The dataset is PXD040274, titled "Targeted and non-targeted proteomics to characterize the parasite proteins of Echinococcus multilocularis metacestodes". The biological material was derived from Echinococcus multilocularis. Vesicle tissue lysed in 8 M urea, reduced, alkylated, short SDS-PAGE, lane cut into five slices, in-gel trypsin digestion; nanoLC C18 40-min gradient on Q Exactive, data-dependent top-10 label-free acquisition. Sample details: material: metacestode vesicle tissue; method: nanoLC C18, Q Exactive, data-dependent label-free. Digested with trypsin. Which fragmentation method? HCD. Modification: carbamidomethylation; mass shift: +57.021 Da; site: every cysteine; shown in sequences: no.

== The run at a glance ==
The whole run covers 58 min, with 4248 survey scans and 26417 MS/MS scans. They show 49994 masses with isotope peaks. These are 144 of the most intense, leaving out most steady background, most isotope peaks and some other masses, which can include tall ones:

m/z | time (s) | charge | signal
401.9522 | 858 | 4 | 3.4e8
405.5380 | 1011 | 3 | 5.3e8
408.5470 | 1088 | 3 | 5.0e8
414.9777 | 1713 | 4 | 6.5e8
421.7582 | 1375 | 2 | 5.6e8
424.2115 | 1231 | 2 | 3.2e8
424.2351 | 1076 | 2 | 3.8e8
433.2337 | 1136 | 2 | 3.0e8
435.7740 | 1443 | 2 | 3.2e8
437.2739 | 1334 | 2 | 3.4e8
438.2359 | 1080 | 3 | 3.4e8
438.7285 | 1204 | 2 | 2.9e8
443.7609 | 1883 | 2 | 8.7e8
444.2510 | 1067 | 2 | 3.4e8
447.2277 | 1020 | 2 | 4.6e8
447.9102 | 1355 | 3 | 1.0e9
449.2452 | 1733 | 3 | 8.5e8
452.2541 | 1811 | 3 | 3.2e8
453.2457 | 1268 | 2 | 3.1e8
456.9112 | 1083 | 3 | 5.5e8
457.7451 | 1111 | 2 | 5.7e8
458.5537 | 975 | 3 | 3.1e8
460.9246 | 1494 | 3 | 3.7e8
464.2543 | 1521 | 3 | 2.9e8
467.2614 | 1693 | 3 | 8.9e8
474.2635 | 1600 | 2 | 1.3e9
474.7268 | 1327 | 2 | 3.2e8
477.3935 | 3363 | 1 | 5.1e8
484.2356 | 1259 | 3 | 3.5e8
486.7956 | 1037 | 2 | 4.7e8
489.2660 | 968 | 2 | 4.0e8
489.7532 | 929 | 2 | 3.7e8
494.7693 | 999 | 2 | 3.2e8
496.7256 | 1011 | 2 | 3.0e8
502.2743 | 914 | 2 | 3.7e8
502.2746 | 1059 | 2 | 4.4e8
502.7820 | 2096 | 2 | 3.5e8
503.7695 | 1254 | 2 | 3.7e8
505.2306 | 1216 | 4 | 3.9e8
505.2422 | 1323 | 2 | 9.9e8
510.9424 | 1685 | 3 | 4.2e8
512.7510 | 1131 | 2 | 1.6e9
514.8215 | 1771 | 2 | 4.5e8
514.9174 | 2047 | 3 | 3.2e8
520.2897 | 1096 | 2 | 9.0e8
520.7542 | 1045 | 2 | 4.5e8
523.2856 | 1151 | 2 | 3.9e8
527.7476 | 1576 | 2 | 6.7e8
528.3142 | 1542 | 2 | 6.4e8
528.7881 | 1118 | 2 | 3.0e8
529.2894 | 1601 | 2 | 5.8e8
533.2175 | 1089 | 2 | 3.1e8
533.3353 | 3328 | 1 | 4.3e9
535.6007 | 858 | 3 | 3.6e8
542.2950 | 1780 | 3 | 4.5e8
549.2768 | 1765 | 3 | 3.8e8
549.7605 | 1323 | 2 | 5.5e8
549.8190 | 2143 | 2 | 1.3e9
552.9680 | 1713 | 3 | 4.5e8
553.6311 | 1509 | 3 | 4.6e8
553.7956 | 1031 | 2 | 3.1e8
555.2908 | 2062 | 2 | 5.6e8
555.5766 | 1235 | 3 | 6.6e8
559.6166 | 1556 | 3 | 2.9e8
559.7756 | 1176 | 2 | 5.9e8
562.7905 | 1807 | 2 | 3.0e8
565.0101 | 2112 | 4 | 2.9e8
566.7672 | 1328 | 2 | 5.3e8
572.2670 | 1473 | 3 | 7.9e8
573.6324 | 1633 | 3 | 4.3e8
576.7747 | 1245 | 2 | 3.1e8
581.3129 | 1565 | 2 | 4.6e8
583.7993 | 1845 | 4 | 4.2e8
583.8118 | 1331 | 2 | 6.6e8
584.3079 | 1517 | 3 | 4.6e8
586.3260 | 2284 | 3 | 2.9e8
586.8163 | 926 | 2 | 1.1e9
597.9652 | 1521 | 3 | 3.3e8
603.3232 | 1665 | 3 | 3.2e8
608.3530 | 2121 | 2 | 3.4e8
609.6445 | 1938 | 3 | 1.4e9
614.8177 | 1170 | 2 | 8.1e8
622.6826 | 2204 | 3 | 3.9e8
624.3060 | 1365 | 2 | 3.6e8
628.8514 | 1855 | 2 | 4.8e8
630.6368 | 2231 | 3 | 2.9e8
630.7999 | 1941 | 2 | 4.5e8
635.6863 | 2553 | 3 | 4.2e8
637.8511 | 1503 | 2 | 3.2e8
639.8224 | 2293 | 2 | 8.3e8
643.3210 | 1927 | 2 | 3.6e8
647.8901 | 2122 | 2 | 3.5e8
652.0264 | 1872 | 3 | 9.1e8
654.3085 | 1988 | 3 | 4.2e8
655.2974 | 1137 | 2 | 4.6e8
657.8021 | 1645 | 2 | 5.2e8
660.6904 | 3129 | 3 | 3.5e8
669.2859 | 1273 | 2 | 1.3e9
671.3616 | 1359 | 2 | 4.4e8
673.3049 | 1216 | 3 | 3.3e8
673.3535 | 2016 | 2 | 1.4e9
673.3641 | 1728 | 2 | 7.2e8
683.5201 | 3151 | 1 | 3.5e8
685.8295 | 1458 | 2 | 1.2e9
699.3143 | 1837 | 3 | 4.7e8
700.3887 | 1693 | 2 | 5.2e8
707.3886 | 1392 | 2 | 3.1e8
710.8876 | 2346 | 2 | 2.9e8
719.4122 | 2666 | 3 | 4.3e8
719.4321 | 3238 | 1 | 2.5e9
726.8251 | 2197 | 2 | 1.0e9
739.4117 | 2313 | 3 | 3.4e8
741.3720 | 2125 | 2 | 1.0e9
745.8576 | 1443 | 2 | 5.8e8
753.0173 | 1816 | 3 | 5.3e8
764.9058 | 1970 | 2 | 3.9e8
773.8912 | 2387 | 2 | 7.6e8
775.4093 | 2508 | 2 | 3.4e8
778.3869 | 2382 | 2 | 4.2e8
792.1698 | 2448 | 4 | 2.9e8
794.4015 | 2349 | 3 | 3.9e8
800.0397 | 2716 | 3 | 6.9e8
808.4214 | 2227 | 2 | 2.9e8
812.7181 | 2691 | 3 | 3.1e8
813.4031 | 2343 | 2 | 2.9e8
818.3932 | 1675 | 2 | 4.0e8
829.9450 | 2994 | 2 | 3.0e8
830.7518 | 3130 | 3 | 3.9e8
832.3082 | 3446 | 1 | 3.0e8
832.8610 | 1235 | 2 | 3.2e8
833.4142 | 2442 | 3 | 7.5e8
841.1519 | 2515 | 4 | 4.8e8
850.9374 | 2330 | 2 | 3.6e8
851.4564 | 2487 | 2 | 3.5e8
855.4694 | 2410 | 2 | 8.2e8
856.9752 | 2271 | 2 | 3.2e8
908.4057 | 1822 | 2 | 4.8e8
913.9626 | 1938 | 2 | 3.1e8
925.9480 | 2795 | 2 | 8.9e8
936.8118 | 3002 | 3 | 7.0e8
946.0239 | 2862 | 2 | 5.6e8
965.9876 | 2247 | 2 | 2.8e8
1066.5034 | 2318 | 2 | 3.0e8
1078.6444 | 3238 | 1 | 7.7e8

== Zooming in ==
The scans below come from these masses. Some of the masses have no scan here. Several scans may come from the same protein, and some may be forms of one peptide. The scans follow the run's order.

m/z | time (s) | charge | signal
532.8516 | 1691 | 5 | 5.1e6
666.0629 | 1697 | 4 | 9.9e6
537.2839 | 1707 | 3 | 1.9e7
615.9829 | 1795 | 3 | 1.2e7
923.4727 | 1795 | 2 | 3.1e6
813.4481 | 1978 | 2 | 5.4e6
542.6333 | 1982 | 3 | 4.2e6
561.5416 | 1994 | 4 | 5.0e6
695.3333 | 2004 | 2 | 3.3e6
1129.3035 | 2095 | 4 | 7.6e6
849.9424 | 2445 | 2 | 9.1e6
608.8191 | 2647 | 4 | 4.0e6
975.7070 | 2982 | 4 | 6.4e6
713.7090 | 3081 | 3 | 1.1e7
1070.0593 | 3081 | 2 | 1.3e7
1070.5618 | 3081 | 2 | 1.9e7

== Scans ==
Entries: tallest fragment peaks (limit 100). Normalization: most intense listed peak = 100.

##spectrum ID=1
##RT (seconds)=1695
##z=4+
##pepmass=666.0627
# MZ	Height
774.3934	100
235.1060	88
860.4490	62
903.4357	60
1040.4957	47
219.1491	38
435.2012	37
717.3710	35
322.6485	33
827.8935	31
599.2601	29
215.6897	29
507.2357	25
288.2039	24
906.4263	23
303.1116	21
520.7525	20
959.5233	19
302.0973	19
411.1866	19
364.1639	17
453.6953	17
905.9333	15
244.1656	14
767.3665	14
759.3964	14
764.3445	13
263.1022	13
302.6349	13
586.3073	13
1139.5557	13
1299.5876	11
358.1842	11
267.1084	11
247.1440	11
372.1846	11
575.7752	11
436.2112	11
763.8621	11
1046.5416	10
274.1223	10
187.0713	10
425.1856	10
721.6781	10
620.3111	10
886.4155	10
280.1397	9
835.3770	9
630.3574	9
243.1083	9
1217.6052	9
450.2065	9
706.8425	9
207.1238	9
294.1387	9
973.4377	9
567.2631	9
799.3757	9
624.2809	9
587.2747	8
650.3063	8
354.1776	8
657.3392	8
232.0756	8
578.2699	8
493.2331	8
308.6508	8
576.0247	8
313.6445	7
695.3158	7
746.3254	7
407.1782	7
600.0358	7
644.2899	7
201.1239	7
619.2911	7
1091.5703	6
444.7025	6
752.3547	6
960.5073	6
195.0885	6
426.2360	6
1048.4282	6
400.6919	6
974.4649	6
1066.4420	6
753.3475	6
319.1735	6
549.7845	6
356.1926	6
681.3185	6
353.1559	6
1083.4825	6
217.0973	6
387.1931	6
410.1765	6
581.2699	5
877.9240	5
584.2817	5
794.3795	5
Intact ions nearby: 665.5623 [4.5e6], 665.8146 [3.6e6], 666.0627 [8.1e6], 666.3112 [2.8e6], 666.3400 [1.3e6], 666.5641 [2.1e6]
Peaks accounted for: 319.1735 (y3) | 450.2065 (y4) | 507.2357 (y5) | 620.3111 (y6) | 717.3710 (y7) | 774.3934 (y8) | 903.4357 (y9) | 1040.4957 (y10) | 520.7525 (y10^2) | 1139.5557 (y11) | 1299.5876 (y12) | 650.3063 (y12^2) | 706.8425 (y13^2) | 763.8621 (y14^2) | 799.3757 (y15^2) | 827.8935 (y16^2) | 905.9333 (y18^2) | 974.4649 (y19^2) | 721.6781 (y22^3) | 767.3665 (y23^3) | 575.7752 (y23^4) | 600.0358 (y24^4) | 263.1022 (b2) | 425.1856 (b8^2) | 453.6953 (b9^2) | 567.2631 (b12^2) | 624.2809 (b13^2) | 217.0973 (y4-NH3^2) | 886.4155 (y9-NH3) | 235.1060 (a2) | 187.0713 (int. EG) | 195.0885 (int. HG) | 243.1083 (int. GAN) | 267.1084 (int. HE) | 274.1223 (int. LC) | 353.1559 (int. HGTG) | 356.1926 (int. GANL) | 576.0247 (y23^4 isotope)
Plausible peptides:
#1 DFPHGTGHGVGANLCVHEGPIGMSGR via the M+2 peak 99%

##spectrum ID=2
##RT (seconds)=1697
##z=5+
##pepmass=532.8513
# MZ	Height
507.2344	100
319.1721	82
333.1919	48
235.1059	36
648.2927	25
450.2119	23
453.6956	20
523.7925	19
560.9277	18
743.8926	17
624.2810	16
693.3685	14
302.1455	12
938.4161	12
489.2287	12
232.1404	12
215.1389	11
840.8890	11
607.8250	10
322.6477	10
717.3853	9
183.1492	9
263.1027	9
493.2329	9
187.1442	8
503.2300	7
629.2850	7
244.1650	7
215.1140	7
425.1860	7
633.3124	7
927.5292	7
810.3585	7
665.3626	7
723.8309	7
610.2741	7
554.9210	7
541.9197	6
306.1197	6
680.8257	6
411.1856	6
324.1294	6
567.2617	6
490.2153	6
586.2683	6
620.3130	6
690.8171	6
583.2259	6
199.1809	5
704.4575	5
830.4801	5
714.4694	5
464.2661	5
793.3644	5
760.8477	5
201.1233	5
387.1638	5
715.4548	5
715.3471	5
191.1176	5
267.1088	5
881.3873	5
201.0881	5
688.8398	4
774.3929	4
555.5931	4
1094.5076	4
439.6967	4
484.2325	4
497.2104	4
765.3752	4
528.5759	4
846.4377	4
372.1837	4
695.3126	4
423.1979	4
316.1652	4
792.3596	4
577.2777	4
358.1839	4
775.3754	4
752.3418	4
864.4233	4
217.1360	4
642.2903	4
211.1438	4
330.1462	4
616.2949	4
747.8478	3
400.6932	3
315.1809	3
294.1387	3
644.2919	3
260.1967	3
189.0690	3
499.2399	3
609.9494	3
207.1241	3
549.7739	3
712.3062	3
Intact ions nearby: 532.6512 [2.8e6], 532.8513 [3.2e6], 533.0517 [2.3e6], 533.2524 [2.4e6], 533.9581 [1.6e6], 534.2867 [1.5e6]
Peaks accounted for: 232.1404 (y2) | 319.1721 (y3) | 450.2119 (y4) | 507.2344 (y5) | 620.3130 (y6) | 774.3929 (y8) | 263.1027 (b2) | 497.2104 (b4) | 712.3062 (b7) | 425.1860 (b8^2) | 453.6956 (b9^2) | 503.2300 (b10^2) | 567.2617 (b12^2) | 624.2810 (b13^2) | 680.8257 (b14^2) | 586.2683 (b17^3) | 629.2850 (b18^3) | 648.2927 (b19^3) | 215.1140 (y2-NH3) | 302.1455 (y3-NH3) | 489.2287 (y5-H2O) | 235.1059 (a2) | 183.1492 (int. PI-CO) | 189.0690 (int. GM) | 211.1438 (int. PI) | 267.1088 (int. HE) | 306.1197 (int. HEG-H2O) | 324.1294 (int. HEG) | 423.1979 (int. VHEG)
Plausible peptides:
#1 DFPHGTGHGVGANLCVHEGPIGMSGR via the M+1 peak 99%

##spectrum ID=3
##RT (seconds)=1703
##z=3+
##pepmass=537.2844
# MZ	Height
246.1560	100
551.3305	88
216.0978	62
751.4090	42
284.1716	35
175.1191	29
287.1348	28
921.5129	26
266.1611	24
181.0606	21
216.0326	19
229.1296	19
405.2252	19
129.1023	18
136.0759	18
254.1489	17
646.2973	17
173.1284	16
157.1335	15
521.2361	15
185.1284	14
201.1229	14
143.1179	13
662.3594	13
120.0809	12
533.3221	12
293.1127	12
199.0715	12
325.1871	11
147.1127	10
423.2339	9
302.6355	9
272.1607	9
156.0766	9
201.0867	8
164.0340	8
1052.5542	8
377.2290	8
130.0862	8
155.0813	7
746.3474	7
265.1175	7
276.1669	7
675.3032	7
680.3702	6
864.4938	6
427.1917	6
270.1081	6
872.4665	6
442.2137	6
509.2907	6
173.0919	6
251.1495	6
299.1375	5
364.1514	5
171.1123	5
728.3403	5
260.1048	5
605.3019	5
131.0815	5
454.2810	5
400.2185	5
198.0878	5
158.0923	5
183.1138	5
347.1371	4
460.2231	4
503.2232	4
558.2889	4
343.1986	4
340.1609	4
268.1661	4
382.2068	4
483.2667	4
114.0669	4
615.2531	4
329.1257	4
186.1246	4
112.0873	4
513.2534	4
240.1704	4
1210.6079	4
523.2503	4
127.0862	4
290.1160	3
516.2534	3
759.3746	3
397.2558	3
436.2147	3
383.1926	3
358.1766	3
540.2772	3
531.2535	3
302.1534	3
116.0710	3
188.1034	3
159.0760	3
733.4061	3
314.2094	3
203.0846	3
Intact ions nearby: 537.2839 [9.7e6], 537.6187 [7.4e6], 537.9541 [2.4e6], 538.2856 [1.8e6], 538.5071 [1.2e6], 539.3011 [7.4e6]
Peaks accounted for: 147.1127 (y1) | 284.1716 (y2) | 397.2558 (y3) | 454.2810 (y4) | 551.3305 (y5) | 276.1669 (y5^2) | 680.3702 (y6) | 751.4090 (y7) | 864.4938 (y8) | 921.5129 (y9) | 1052.5542 (y10) | 662.3594 (y13^2) | 216.0978 (b2) | 287.1348 (b3) | 400.2185 (b4) | 558.2889 (b6) | 746.3474 (b8) | 129.1023 (y1-H2O) | 130.0862 (y1-NH3) | 266.1611 (y2-H2O) | 198.0878 (b2-H2O) | 199.0715 (b2-NH3) | 270.1081 (b3-NH3) | 382.2068 (b4-H2O) | 383.1926 (b4-NH3) | 540.2772 (b6-H2O) | 728.3403 (b8-H2O) | 188.1034 (a2) | 254.1489 (int. ALS-H2O) | 260.1048 (int. AMG) | 268.1661 (int. PGI) | 272.1607 (int. ALS) | 290.1160 (int. SAM) | 302.1534 (int. MGI) | 343.1986 (int. ALSA) | 347.1371 (int. SAMG) | 405.2252 (int. PGIH)
Plausible peptides:
#1 SQALSAMGIAEPGIHK 99%

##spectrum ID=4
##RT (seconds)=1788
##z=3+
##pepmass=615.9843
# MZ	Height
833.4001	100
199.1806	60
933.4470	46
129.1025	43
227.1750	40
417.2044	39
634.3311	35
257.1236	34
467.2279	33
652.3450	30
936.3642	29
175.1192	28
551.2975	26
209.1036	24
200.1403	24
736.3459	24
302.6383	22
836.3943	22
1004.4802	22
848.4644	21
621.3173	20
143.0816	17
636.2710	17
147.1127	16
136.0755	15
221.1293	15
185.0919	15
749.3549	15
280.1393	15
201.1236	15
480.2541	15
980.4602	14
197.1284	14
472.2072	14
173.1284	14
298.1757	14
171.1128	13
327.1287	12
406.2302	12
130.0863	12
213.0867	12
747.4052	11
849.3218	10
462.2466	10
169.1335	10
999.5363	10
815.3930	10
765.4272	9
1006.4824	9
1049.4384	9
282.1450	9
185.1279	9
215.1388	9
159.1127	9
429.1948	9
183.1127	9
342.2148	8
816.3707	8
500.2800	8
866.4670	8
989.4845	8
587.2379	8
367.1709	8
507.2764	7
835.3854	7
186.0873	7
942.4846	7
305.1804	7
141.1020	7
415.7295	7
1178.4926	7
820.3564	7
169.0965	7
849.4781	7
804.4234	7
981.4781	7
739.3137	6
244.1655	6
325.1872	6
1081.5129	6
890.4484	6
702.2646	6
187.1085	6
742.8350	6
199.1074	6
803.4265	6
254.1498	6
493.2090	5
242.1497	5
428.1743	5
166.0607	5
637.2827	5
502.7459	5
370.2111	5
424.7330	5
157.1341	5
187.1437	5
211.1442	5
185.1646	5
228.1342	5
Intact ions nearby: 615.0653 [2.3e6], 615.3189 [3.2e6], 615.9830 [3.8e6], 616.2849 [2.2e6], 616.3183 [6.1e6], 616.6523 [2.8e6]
Peaks accounted for: 147.1127 (y1) | 305.1804 (y3) | 406.2302 (y4) | 507.2764 (y5) | 621.3173 (y6) | 736.3459 (y7) | 833.4001 (y8) | 417.2044 (y8^2) | 980.4602 (y9) | 1081.5129 (y10) | 209.1036 (b2) | 280.1393 (b3) | 367.1709 (b4) | 480.2541 (b5) | 551.2975 (b6) | 652.3450 (b7) | 765.4272 (b8) | 866.4670 (b9) | 129.1025 (y1-H2O) | 130.0863 (y1-NH3) | 815.3930 (y8-H2O) | 816.3707 (y8-NH3) | 462.2466 (b5-H2O) | 634.3311 (b7-H2O) | 747.4052 (b8-H2O) | 848.4644 (b9-H2O) | 424.7330 (b9-H2O^2) | 327.1287 (int. PDN) | 428.1743 (int. PDNT)
Plausible peptides:
#1 AHASLATLTFPDNTTGTK 99%
Another precursor seems to contribute: AANLPTTELSFDDCHR (3+), giving 143.0816 (b2) | 175.1192 (y1) | 257.1236 (b3) | 472.2072 (y3) | 587.2379 (y4) | 702.2646 (y5) | 936.3642 (y7) | 1049.4384 (y8) | 1178.4926 (y9)

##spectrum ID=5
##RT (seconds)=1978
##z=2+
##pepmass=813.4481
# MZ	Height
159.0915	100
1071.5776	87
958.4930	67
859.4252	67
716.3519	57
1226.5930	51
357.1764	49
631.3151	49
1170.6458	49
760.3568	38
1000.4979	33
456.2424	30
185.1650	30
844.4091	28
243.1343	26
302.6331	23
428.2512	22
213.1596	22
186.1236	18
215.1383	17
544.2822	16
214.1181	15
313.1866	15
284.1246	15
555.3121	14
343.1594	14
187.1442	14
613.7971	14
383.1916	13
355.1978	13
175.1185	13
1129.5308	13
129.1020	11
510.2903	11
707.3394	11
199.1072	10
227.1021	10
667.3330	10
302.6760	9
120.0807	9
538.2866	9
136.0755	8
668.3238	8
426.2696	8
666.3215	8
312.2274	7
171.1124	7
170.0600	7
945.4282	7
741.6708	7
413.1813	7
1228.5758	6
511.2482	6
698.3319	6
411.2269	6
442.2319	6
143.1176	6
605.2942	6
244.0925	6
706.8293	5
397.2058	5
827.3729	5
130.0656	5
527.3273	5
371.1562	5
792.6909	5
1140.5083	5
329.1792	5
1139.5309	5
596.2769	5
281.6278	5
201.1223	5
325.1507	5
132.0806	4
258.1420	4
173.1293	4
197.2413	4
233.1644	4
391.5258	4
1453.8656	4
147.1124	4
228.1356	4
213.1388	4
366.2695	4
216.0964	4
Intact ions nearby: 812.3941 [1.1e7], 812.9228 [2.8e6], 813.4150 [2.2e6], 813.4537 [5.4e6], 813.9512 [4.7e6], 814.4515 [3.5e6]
Peaks accounted for: 175.1185 (y1) | 544.2822 (y5) | 631.3151 (y6) | 760.3568 (y7) | 859.4252 (y8) | 958.4930 (y9) | 1071.5776 (y10) | 1170.6458 (y11) | 243.1343 (b2) | 357.1764 (b3) | 456.2424 (b4) | 555.3121 (b5) | 538.2866 (b5-NH3) | 215.1383 (a2) | 329.1792 (a3) | 428.2512 (a4) | 312.2274 (int. VVL) | 313.1866 (int. NVV) | 325.1507 (int. ENV-H2O) | 343.1594 (int. ENV) | 426.2696 (int. NVVL) | 442.2319 (int. ENVV)
Plausible peptides:
#1 LENVVLVVESPQGSR 99%
Another precursor seems to contribute: VIWPEGVQPMANQR (2+), giving 213.1596 (b2) | 716.3519 (y6) | 844.4091 (y7) | 1000.4979 (y9) | 1226.5930 (y11)

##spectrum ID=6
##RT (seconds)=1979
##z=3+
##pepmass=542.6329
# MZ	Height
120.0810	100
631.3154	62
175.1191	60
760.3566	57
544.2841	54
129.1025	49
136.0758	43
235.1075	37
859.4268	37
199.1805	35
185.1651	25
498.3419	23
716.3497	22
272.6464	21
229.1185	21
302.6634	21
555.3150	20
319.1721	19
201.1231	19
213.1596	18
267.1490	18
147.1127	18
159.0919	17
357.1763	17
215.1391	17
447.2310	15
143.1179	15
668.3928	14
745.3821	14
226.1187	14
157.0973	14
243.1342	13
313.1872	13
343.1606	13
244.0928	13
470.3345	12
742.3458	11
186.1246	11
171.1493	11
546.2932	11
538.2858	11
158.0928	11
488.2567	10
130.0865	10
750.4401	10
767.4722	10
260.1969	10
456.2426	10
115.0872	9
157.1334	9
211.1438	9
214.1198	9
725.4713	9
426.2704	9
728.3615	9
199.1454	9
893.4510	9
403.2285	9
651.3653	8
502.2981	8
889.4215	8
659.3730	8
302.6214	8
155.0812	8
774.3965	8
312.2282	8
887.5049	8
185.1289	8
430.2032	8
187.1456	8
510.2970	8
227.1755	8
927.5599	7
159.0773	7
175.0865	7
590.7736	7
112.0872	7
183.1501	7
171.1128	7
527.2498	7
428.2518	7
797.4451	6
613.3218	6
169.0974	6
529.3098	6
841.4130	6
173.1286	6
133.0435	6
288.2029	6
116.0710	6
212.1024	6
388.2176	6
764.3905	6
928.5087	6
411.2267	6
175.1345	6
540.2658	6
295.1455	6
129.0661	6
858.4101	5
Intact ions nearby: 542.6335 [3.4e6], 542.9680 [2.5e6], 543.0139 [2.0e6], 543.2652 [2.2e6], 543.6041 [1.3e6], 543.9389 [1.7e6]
The same neutral mass as scan 5, at another charge and at about the same time. Shared peaks include that scan's b3, b4, b5, y1, y5, y6, y7 and y8.
Peaks accounted for: 175.1191 (y1) | 319.1721 (y3) | 447.2310 (y4) | 544.2841 (y5) | 272.6464 (y5^2) | 631.3154 (y6) | 760.3566 (y7) | 859.4268 (y8) | 243.1342 (b2) | 357.1763 (b3) | 456.2426 (b4) | 555.3150 (b5) | 668.3928 (b6) | 767.4722 (b7) | 158.0928 (y1-NH3) | 430.2032 (y4-NH3) | 742.3458 (y7-H2O) | 841.4130 (y8-H2O) | 538.2858 (b5-NH3) | 651.3653 (b6-NH3) | 750.4401 (b7-NH3) | 215.1391 (a2) | 428.2518 (a4) | 312.2282 (int. VVL) | 313.1872 (int. NVV) | 343.1606 (int. ENV) | 426.2704 (int. NVVL) | 112.0872 (R-NH3 immonium)
Plausible peptides:
#1 LENVVLVVESPQGSR 99%

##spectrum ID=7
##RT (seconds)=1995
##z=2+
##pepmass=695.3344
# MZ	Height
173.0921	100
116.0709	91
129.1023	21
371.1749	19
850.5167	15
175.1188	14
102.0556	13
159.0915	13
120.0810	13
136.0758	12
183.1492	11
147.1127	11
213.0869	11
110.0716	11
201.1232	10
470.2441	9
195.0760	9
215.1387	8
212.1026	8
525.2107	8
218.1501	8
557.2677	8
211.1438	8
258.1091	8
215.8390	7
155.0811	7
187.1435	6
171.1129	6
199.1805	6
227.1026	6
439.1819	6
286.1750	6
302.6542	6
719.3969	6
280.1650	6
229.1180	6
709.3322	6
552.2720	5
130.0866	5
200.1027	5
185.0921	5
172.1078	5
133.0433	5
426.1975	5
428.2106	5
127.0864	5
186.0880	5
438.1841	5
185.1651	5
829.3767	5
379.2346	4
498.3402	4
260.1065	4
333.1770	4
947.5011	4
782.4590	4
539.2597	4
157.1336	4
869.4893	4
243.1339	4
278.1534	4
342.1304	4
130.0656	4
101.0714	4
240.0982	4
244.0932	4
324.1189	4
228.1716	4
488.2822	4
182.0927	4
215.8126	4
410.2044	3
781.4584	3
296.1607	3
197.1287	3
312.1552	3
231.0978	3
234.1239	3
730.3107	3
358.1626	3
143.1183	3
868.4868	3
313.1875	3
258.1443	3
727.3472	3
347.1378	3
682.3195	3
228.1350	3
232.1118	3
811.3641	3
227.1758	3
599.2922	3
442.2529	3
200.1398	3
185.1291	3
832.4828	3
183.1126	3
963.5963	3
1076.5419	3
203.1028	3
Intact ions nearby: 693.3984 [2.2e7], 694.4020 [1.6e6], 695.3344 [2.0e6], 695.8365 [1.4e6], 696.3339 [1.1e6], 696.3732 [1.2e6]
Peaks accounted for: 116.0709 (y1) | 173.0921 (y2) | 286.1750 (y3) | 231.0978 (b2) | 730.3107 (b6) | 829.3767 (b7) | 155.0811 (y2-H2O) | 213.0869 (b2-H2O) | 342.1304 (b3-H2O) | 439.1819 (b4-H2O) | 552.2720 (b5-H2O) | 811.3641 (b7-H2O) | 102.0556 (a1) | 203.1028 (a2) | 347.1378 (int. CVS) | 371.1749 (int. PLC) | 470.2441 (int. PLCV) | 133.0433 (C(cam) immonium)
Plausible peptides:
#1 ETEPLCVSSTLGP 99%

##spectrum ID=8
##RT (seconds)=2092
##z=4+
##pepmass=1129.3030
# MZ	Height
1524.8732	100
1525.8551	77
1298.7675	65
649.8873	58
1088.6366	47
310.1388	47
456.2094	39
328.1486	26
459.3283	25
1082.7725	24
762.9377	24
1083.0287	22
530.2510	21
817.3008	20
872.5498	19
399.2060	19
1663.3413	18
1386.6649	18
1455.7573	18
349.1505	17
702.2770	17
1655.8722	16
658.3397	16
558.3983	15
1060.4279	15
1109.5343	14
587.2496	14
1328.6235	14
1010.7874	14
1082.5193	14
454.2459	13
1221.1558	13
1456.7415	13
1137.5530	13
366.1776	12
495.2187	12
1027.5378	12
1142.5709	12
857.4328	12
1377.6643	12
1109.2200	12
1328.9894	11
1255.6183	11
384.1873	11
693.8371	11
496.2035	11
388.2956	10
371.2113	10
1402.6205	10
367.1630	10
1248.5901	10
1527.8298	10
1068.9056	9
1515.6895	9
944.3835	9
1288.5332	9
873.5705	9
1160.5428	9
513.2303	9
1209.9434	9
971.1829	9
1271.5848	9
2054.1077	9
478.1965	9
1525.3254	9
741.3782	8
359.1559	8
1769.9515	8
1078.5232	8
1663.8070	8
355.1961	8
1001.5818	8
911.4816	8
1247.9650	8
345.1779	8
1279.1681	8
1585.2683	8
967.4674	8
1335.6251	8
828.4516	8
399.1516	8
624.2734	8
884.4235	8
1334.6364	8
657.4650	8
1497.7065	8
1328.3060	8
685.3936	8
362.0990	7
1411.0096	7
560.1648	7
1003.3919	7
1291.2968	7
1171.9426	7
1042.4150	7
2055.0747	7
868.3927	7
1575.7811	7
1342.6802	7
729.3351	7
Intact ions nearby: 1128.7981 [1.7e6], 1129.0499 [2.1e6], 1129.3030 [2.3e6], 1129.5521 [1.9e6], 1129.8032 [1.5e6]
Peaks accounted for: none made
Plausible peptides: no reliable match

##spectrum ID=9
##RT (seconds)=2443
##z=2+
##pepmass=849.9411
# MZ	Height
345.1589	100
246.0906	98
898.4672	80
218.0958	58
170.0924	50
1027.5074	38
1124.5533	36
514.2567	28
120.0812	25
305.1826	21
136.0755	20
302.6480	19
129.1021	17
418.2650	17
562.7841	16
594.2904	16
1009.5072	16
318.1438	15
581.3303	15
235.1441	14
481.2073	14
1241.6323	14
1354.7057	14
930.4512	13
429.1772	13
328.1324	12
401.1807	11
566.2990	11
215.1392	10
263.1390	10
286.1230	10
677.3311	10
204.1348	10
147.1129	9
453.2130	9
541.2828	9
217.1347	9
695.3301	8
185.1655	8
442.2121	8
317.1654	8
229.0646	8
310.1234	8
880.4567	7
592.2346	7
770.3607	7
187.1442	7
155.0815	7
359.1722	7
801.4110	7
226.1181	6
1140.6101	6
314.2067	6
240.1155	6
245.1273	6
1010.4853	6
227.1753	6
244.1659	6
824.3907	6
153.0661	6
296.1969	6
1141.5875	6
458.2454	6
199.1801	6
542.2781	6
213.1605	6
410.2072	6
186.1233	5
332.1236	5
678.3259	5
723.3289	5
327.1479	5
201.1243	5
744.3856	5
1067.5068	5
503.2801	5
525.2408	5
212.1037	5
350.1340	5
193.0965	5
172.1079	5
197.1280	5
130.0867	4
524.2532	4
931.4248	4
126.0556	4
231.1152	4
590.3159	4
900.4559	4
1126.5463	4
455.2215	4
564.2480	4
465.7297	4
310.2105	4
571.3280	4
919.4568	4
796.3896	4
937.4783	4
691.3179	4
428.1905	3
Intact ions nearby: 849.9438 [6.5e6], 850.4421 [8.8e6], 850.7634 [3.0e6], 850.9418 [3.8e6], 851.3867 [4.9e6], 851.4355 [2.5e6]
Peaks accounted for: 147.1129 (y1) | 204.1348 (y2) | 305.1826 (y3) | 418.2650 (y4) | 581.3303 (y5) | 744.3856 (y6) | 1027.5074 (y9) | 514.2567 (y9^2) | 1140.6101 (y10) | 1241.6323 (y11) | 1354.7057 (y12) | 246.0906 (b2) | 345.1589 (b3) | 458.2454 (b4) | 801.4110 (b7) | 898.4672 (b8) | 129.1021 (y1-H2O) | 130.0867 (y1-NH3) | 186.1233 (y2-H2O) | 1009.5072 (y9-H2O) | 1010.4853 (y9-NH3) | 229.0646 (b2-NH3) | 327.1479 (b3-H2O) | 328.1324 (b3-NH3) | 541.2828 (b5-H2O) | 880.4567 (b8-H2O) | 937.4783 (b9-H2O) | 218.0958 (a2) | 317.1654 (a3) | 155.0815 (int. PG) | 185.1655 (int. VL-CO) | 187.1442 (int. LT-CO) | 197.1280 (int. LT-H2O) | 213.1605 (int. VL) | 215.1392 (int. LT) | 231.1152 (int. MV) | 296.1969 (int. VLT-H2O) | 314.2067 (int. VLT) | 318.1438 (int. PGY) | 481.2073 (int. PGYY) | 594.2904 (int. PGYYL) | 136.0755 (Y immonium)
Plausible peptides:
#1 NMVLTIEPGYYLTGK 99%

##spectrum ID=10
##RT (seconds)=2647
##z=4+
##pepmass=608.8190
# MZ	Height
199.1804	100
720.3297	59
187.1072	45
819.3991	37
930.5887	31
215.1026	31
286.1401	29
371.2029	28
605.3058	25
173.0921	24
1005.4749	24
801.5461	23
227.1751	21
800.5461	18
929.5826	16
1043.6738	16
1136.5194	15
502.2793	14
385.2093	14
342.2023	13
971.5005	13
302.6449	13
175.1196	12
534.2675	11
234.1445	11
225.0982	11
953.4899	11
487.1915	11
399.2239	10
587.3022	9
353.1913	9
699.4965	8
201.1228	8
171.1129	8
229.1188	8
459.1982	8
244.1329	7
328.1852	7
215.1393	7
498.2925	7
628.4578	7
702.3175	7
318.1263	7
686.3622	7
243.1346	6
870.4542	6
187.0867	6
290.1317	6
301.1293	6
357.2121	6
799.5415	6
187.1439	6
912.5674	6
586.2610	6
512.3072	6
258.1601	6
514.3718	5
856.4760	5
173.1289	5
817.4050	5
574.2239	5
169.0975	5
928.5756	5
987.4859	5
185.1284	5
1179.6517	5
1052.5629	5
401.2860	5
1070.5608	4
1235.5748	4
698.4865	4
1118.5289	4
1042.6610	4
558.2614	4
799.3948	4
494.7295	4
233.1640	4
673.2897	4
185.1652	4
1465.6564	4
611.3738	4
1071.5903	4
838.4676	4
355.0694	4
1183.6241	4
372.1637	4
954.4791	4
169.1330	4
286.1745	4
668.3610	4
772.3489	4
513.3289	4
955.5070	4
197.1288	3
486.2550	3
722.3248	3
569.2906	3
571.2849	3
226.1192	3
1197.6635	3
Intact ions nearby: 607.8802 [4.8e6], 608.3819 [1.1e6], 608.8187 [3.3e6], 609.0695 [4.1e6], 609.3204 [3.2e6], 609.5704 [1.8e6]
Peaks accounted for: 234.1445 (y2) | 371.2029 (y3) | 534.2675 (y4) | 605.3058 (y5) | 720.3297 (y6) | 819.3991 (y7) | 1005.4749 (y8) | 1136.5194 (y9) | 1235.5748 (y10) | 227.1751 (b2) | 342.2023 (b3) | 512.3072 (b5) | 611.3738 (b6) | 1197.6635 (b11) | 353.1913 (y3-H2O) | 702.3175 (y6-H2O) | 494.7295 (y8-NH3^2) | 1179.6517 (b11-H2O) | 199.1804 (a2) | 286.1401 (int. DVA) | 328.1852 (int. IDV) | 357.2121 (int. LDK) | 372.1637 (int. AYH) | 385.2093 (int. DVAV) | 399.2239 (int. IDVA) | 459.1982 (int. AYHS) | 486.2550 (int. LDKE) | 487.1915 (int. DAYH)
Plausible peptides:
#1 LIDVAVLDKETVMWVDAYHSK 99%
Another precursor seems to contribute: TAIETAILLLR (2+), giving 173.0921 (b2) | 175.1196 (y1) | 286.1745 (b3) | 401.2860 (y3) | 514.3718 (y4) | 587.3022 (b6) | 698.4865 (y6) | 799.5415 (y7) | 928.5756 (y8)

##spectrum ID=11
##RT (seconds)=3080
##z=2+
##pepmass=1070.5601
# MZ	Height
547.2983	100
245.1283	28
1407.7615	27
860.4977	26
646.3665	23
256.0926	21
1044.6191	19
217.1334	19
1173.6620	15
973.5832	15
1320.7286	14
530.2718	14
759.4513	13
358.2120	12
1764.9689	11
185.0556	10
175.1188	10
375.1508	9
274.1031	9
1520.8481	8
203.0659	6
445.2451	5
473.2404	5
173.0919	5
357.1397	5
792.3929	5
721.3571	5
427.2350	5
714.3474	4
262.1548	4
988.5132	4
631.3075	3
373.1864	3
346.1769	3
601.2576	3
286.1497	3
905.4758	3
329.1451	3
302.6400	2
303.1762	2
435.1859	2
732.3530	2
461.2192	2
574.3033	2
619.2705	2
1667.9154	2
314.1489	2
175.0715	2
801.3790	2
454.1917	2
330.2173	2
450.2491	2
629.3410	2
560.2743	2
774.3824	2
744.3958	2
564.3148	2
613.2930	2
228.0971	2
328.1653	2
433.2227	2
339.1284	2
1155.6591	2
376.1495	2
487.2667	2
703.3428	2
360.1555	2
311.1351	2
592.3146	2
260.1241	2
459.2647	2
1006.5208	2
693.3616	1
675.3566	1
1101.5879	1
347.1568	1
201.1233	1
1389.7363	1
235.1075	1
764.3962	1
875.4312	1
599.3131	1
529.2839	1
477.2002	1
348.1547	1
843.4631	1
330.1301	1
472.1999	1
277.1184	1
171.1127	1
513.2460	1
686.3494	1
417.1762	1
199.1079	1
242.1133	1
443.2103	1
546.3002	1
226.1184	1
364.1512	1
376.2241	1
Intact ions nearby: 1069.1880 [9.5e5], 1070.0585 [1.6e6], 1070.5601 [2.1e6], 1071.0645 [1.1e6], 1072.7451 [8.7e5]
Peaks accounted for: 175.1188 (y1) | 303.1762 (y2) | 450.2491 (y3) | 547.2983 (y4) | 646.3665 (y5) | 759.4513 (y6) | 860.4977 (y7) | 973.5832 (y8) | 1044.6191 (y9) | 1173.6620 (y10) | 1320.7286 (y11) | 1407.7615 (y12) | 1520.8481 (y13) | 1667.9154 (y14) | 1764.9689 (y15) | 203.0659 (b2) | 274.1031 (b3) | 375.1508 (b4) | 472.1999 (b5) | 619.2705 (b6) | 732.3530 (b7) | 286.1497 (y2-NH3) | 433.2227 (y3-NH3) | 529.2839 (y4-H2O) | 530.2718 (y4-NH3) | 629.3410 (y5-NH3) | 1155.6591 (y10-H2O) | 185.0556 (b2-H2O) | 256.0926 (b3-H2O) | 357.1397 (b4-H2O) | 454.1917 (b5-H2O) | 601.2576 (b6-H2O) | 714.3474 (b7-H2O) | 801.3790 (b8-H2O) | 175.0715 (a2) | 347.1568 (a4) | 171.1127 (int. TP-CO) | 173.0919 (int. AT) | 199.1079 (int. TP) | 201.1233 (int. LS) | 217.1334 (int. PF-CO) | 235.1075 (int. SF) | 242.1133 (int. SAT-H2O) | 245.1283 (int. PF) | 260.1241 (int. SAT) | 277.1184 (int. FE) | 328.1653 (int. TPF-H2O) | 346.1769 (int. TPF) | 348.1547 (int. FEA) | 358.2120 (int. PFL) | 364.1512 (int. SFE) | 373.1864 (int. PFQ) | 435.1859 (int. SFEA) | 445.2451 (int. PFLS) | 592.3146 (int. PFLSF) | 721.3571 (int. PFLSFE)
Plausible peptides:
#1 DSATPFLSFEALTLVPFQR via the M+1 peak 99%

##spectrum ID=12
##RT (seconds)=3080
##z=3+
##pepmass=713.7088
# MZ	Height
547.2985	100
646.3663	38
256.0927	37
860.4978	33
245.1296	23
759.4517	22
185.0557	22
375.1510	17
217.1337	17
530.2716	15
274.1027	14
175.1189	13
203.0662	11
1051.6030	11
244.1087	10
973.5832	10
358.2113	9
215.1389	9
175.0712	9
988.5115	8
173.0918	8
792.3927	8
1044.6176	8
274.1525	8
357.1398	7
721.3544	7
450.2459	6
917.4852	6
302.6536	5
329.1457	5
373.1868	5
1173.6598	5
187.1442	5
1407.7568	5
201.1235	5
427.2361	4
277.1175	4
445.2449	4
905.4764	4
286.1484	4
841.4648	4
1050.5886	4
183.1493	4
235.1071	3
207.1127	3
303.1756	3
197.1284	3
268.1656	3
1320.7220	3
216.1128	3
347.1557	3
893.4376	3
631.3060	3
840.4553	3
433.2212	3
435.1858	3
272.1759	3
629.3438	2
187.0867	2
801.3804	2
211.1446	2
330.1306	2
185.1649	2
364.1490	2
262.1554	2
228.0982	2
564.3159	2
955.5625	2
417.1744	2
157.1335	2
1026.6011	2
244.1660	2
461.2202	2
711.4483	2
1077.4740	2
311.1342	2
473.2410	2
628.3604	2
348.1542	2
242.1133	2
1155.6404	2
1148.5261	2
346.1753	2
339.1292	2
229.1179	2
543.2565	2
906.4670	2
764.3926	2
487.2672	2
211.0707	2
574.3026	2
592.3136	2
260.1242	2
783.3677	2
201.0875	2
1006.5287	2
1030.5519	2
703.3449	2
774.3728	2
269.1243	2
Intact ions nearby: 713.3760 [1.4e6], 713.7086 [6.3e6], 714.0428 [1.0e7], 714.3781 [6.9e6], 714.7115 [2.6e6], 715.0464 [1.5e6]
Peaks accounted for: 175.1189 (y1) | 303.1756 (y2) | 450.2459 (y3) | 547.2985 (y4) | 274.1525 (y4^2) | 646.3663 (y5) | 759.4517 (y6) | 860.4978 (y7) | 973.5832 (y8) | 1044.6176 (y9) | 1173.6598 (y10) | 1320.7220 (y11) | 1407.7568 (y12) | 203.0662 (b2) | 274.1027 (b3) | 375.1510 (b4) | 286.1484 (y2-NH3) | 433.2212 (y3-NH3) | 530.2716 (y4-NH3) | 629.3438 (y5-NH3) | 955.5625 (y8-H2O) | 1026.6011 (y9-H2O) | 1155.6404 (y10-H2O) | 185.0557 (b2-H2O) | 256.0927 (b3-H2O) | 357.1398 (b4-H2O) | 801.3804 (b8-H2O) | 1148.5261 (b11-H2O) | 175.0712 (a2) | 347.1557 (a4) | 173.0918 (int. AT) | 187.1442 (int. LT-CO) | 197.1284 (int. VP) | 201.0875 (int. EA) | 201.1235 (int. LS) | 207.1127 (int. SF-CO) | 215.1389 (int. LT) | 217.1337 (int. PF-CO) | 235.1071 (int. SF) | 242.1133 (int. SAT-H2O) | 245.1296 (int. PF) | 260.1242 (int. SAT) | 277.1175 (int. FE) | 346.1753 (int. TPF) | 348.1542 (int. FEA) | 358.2113 (int. PFL) | 364.1490 (int. SFE) | 373.1868 (int. PFQ) | 435.1858 (int. SFEA) | 445.2449 (int. PFLS) | 592.3136 (int. PFLSF) | 721.3544 (int. PFLSFE)
Plausible peptides:
#1 DSATPFLSFEALTLVPFQR 99%

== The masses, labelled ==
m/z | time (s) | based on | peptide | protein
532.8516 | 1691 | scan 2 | DFPHGTGHGVGANLCVHEGPIGMSGR via the M+1 peak | Xaa pro aminopeptidase (A0A068YFP8)
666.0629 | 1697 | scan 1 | DFPHGTGHGVGANLCVHEGPIGMSGR via the M+2 peak | Xaa pro aminopeptidase (A0A068YFP8)
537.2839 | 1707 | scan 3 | SQALSAMGIAEPGIHK | Xaa pro aminopeptidase (A0A068YFP8)
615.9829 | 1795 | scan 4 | AHASLATLTFPDNTTGTK | Xaa pro aminopeptidase (A0A068YFP8)
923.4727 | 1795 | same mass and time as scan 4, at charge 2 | AHASLATLTFPDNTTGTK | Xaa pro aminopeptidase (A0A068YFP8)
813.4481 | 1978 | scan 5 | LENVVLVVESPQGSR | Xaa pro aminopeptidase (A0A068YFP8)
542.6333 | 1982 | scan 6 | LENVVLVVESPQGSR | Xaa pro aminopeptidase (A0A068YFP8)
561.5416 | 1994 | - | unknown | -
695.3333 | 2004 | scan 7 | ETEPLCVSSTLGP | Xaa pro aminopeptidase (A0A068YFP8)
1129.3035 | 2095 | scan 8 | unknown | -
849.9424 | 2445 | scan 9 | NMVLTIEPGYYLTGK | Xaa pro aminopeptidase (A0A068YFP8)
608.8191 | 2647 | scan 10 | LIDVAVLDKETVMWVDAYHSK | Xaa pro aminopeptidase (A0A068YFP8)
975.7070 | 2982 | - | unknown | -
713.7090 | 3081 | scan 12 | DSATPFLSFEALTLVPFQR | Xaa pro aminopeptidase (A0A068YFP8)
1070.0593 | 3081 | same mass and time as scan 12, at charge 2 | DSATPFLSFEALTLVPFQR | Xaa pro aminopeptidase (A0A068YFP8)
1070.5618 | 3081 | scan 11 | DSATPFLSFEALTLVPFQR via the M+1 peak | Xaa pro aminopeptidase (A0A068YFP8)

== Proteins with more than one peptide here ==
- Scans 1, 2, 3, 4, 5, 6, 7, 9, 10, 11 and 12: 8 peptides of Xaa pro aminopeptidase (EmuJ_000864100, A0A068YFP8). These scans cover residues 467-484, 499-524, 526-556, 561-594, 596-616 and 648-660 of its 660 residues.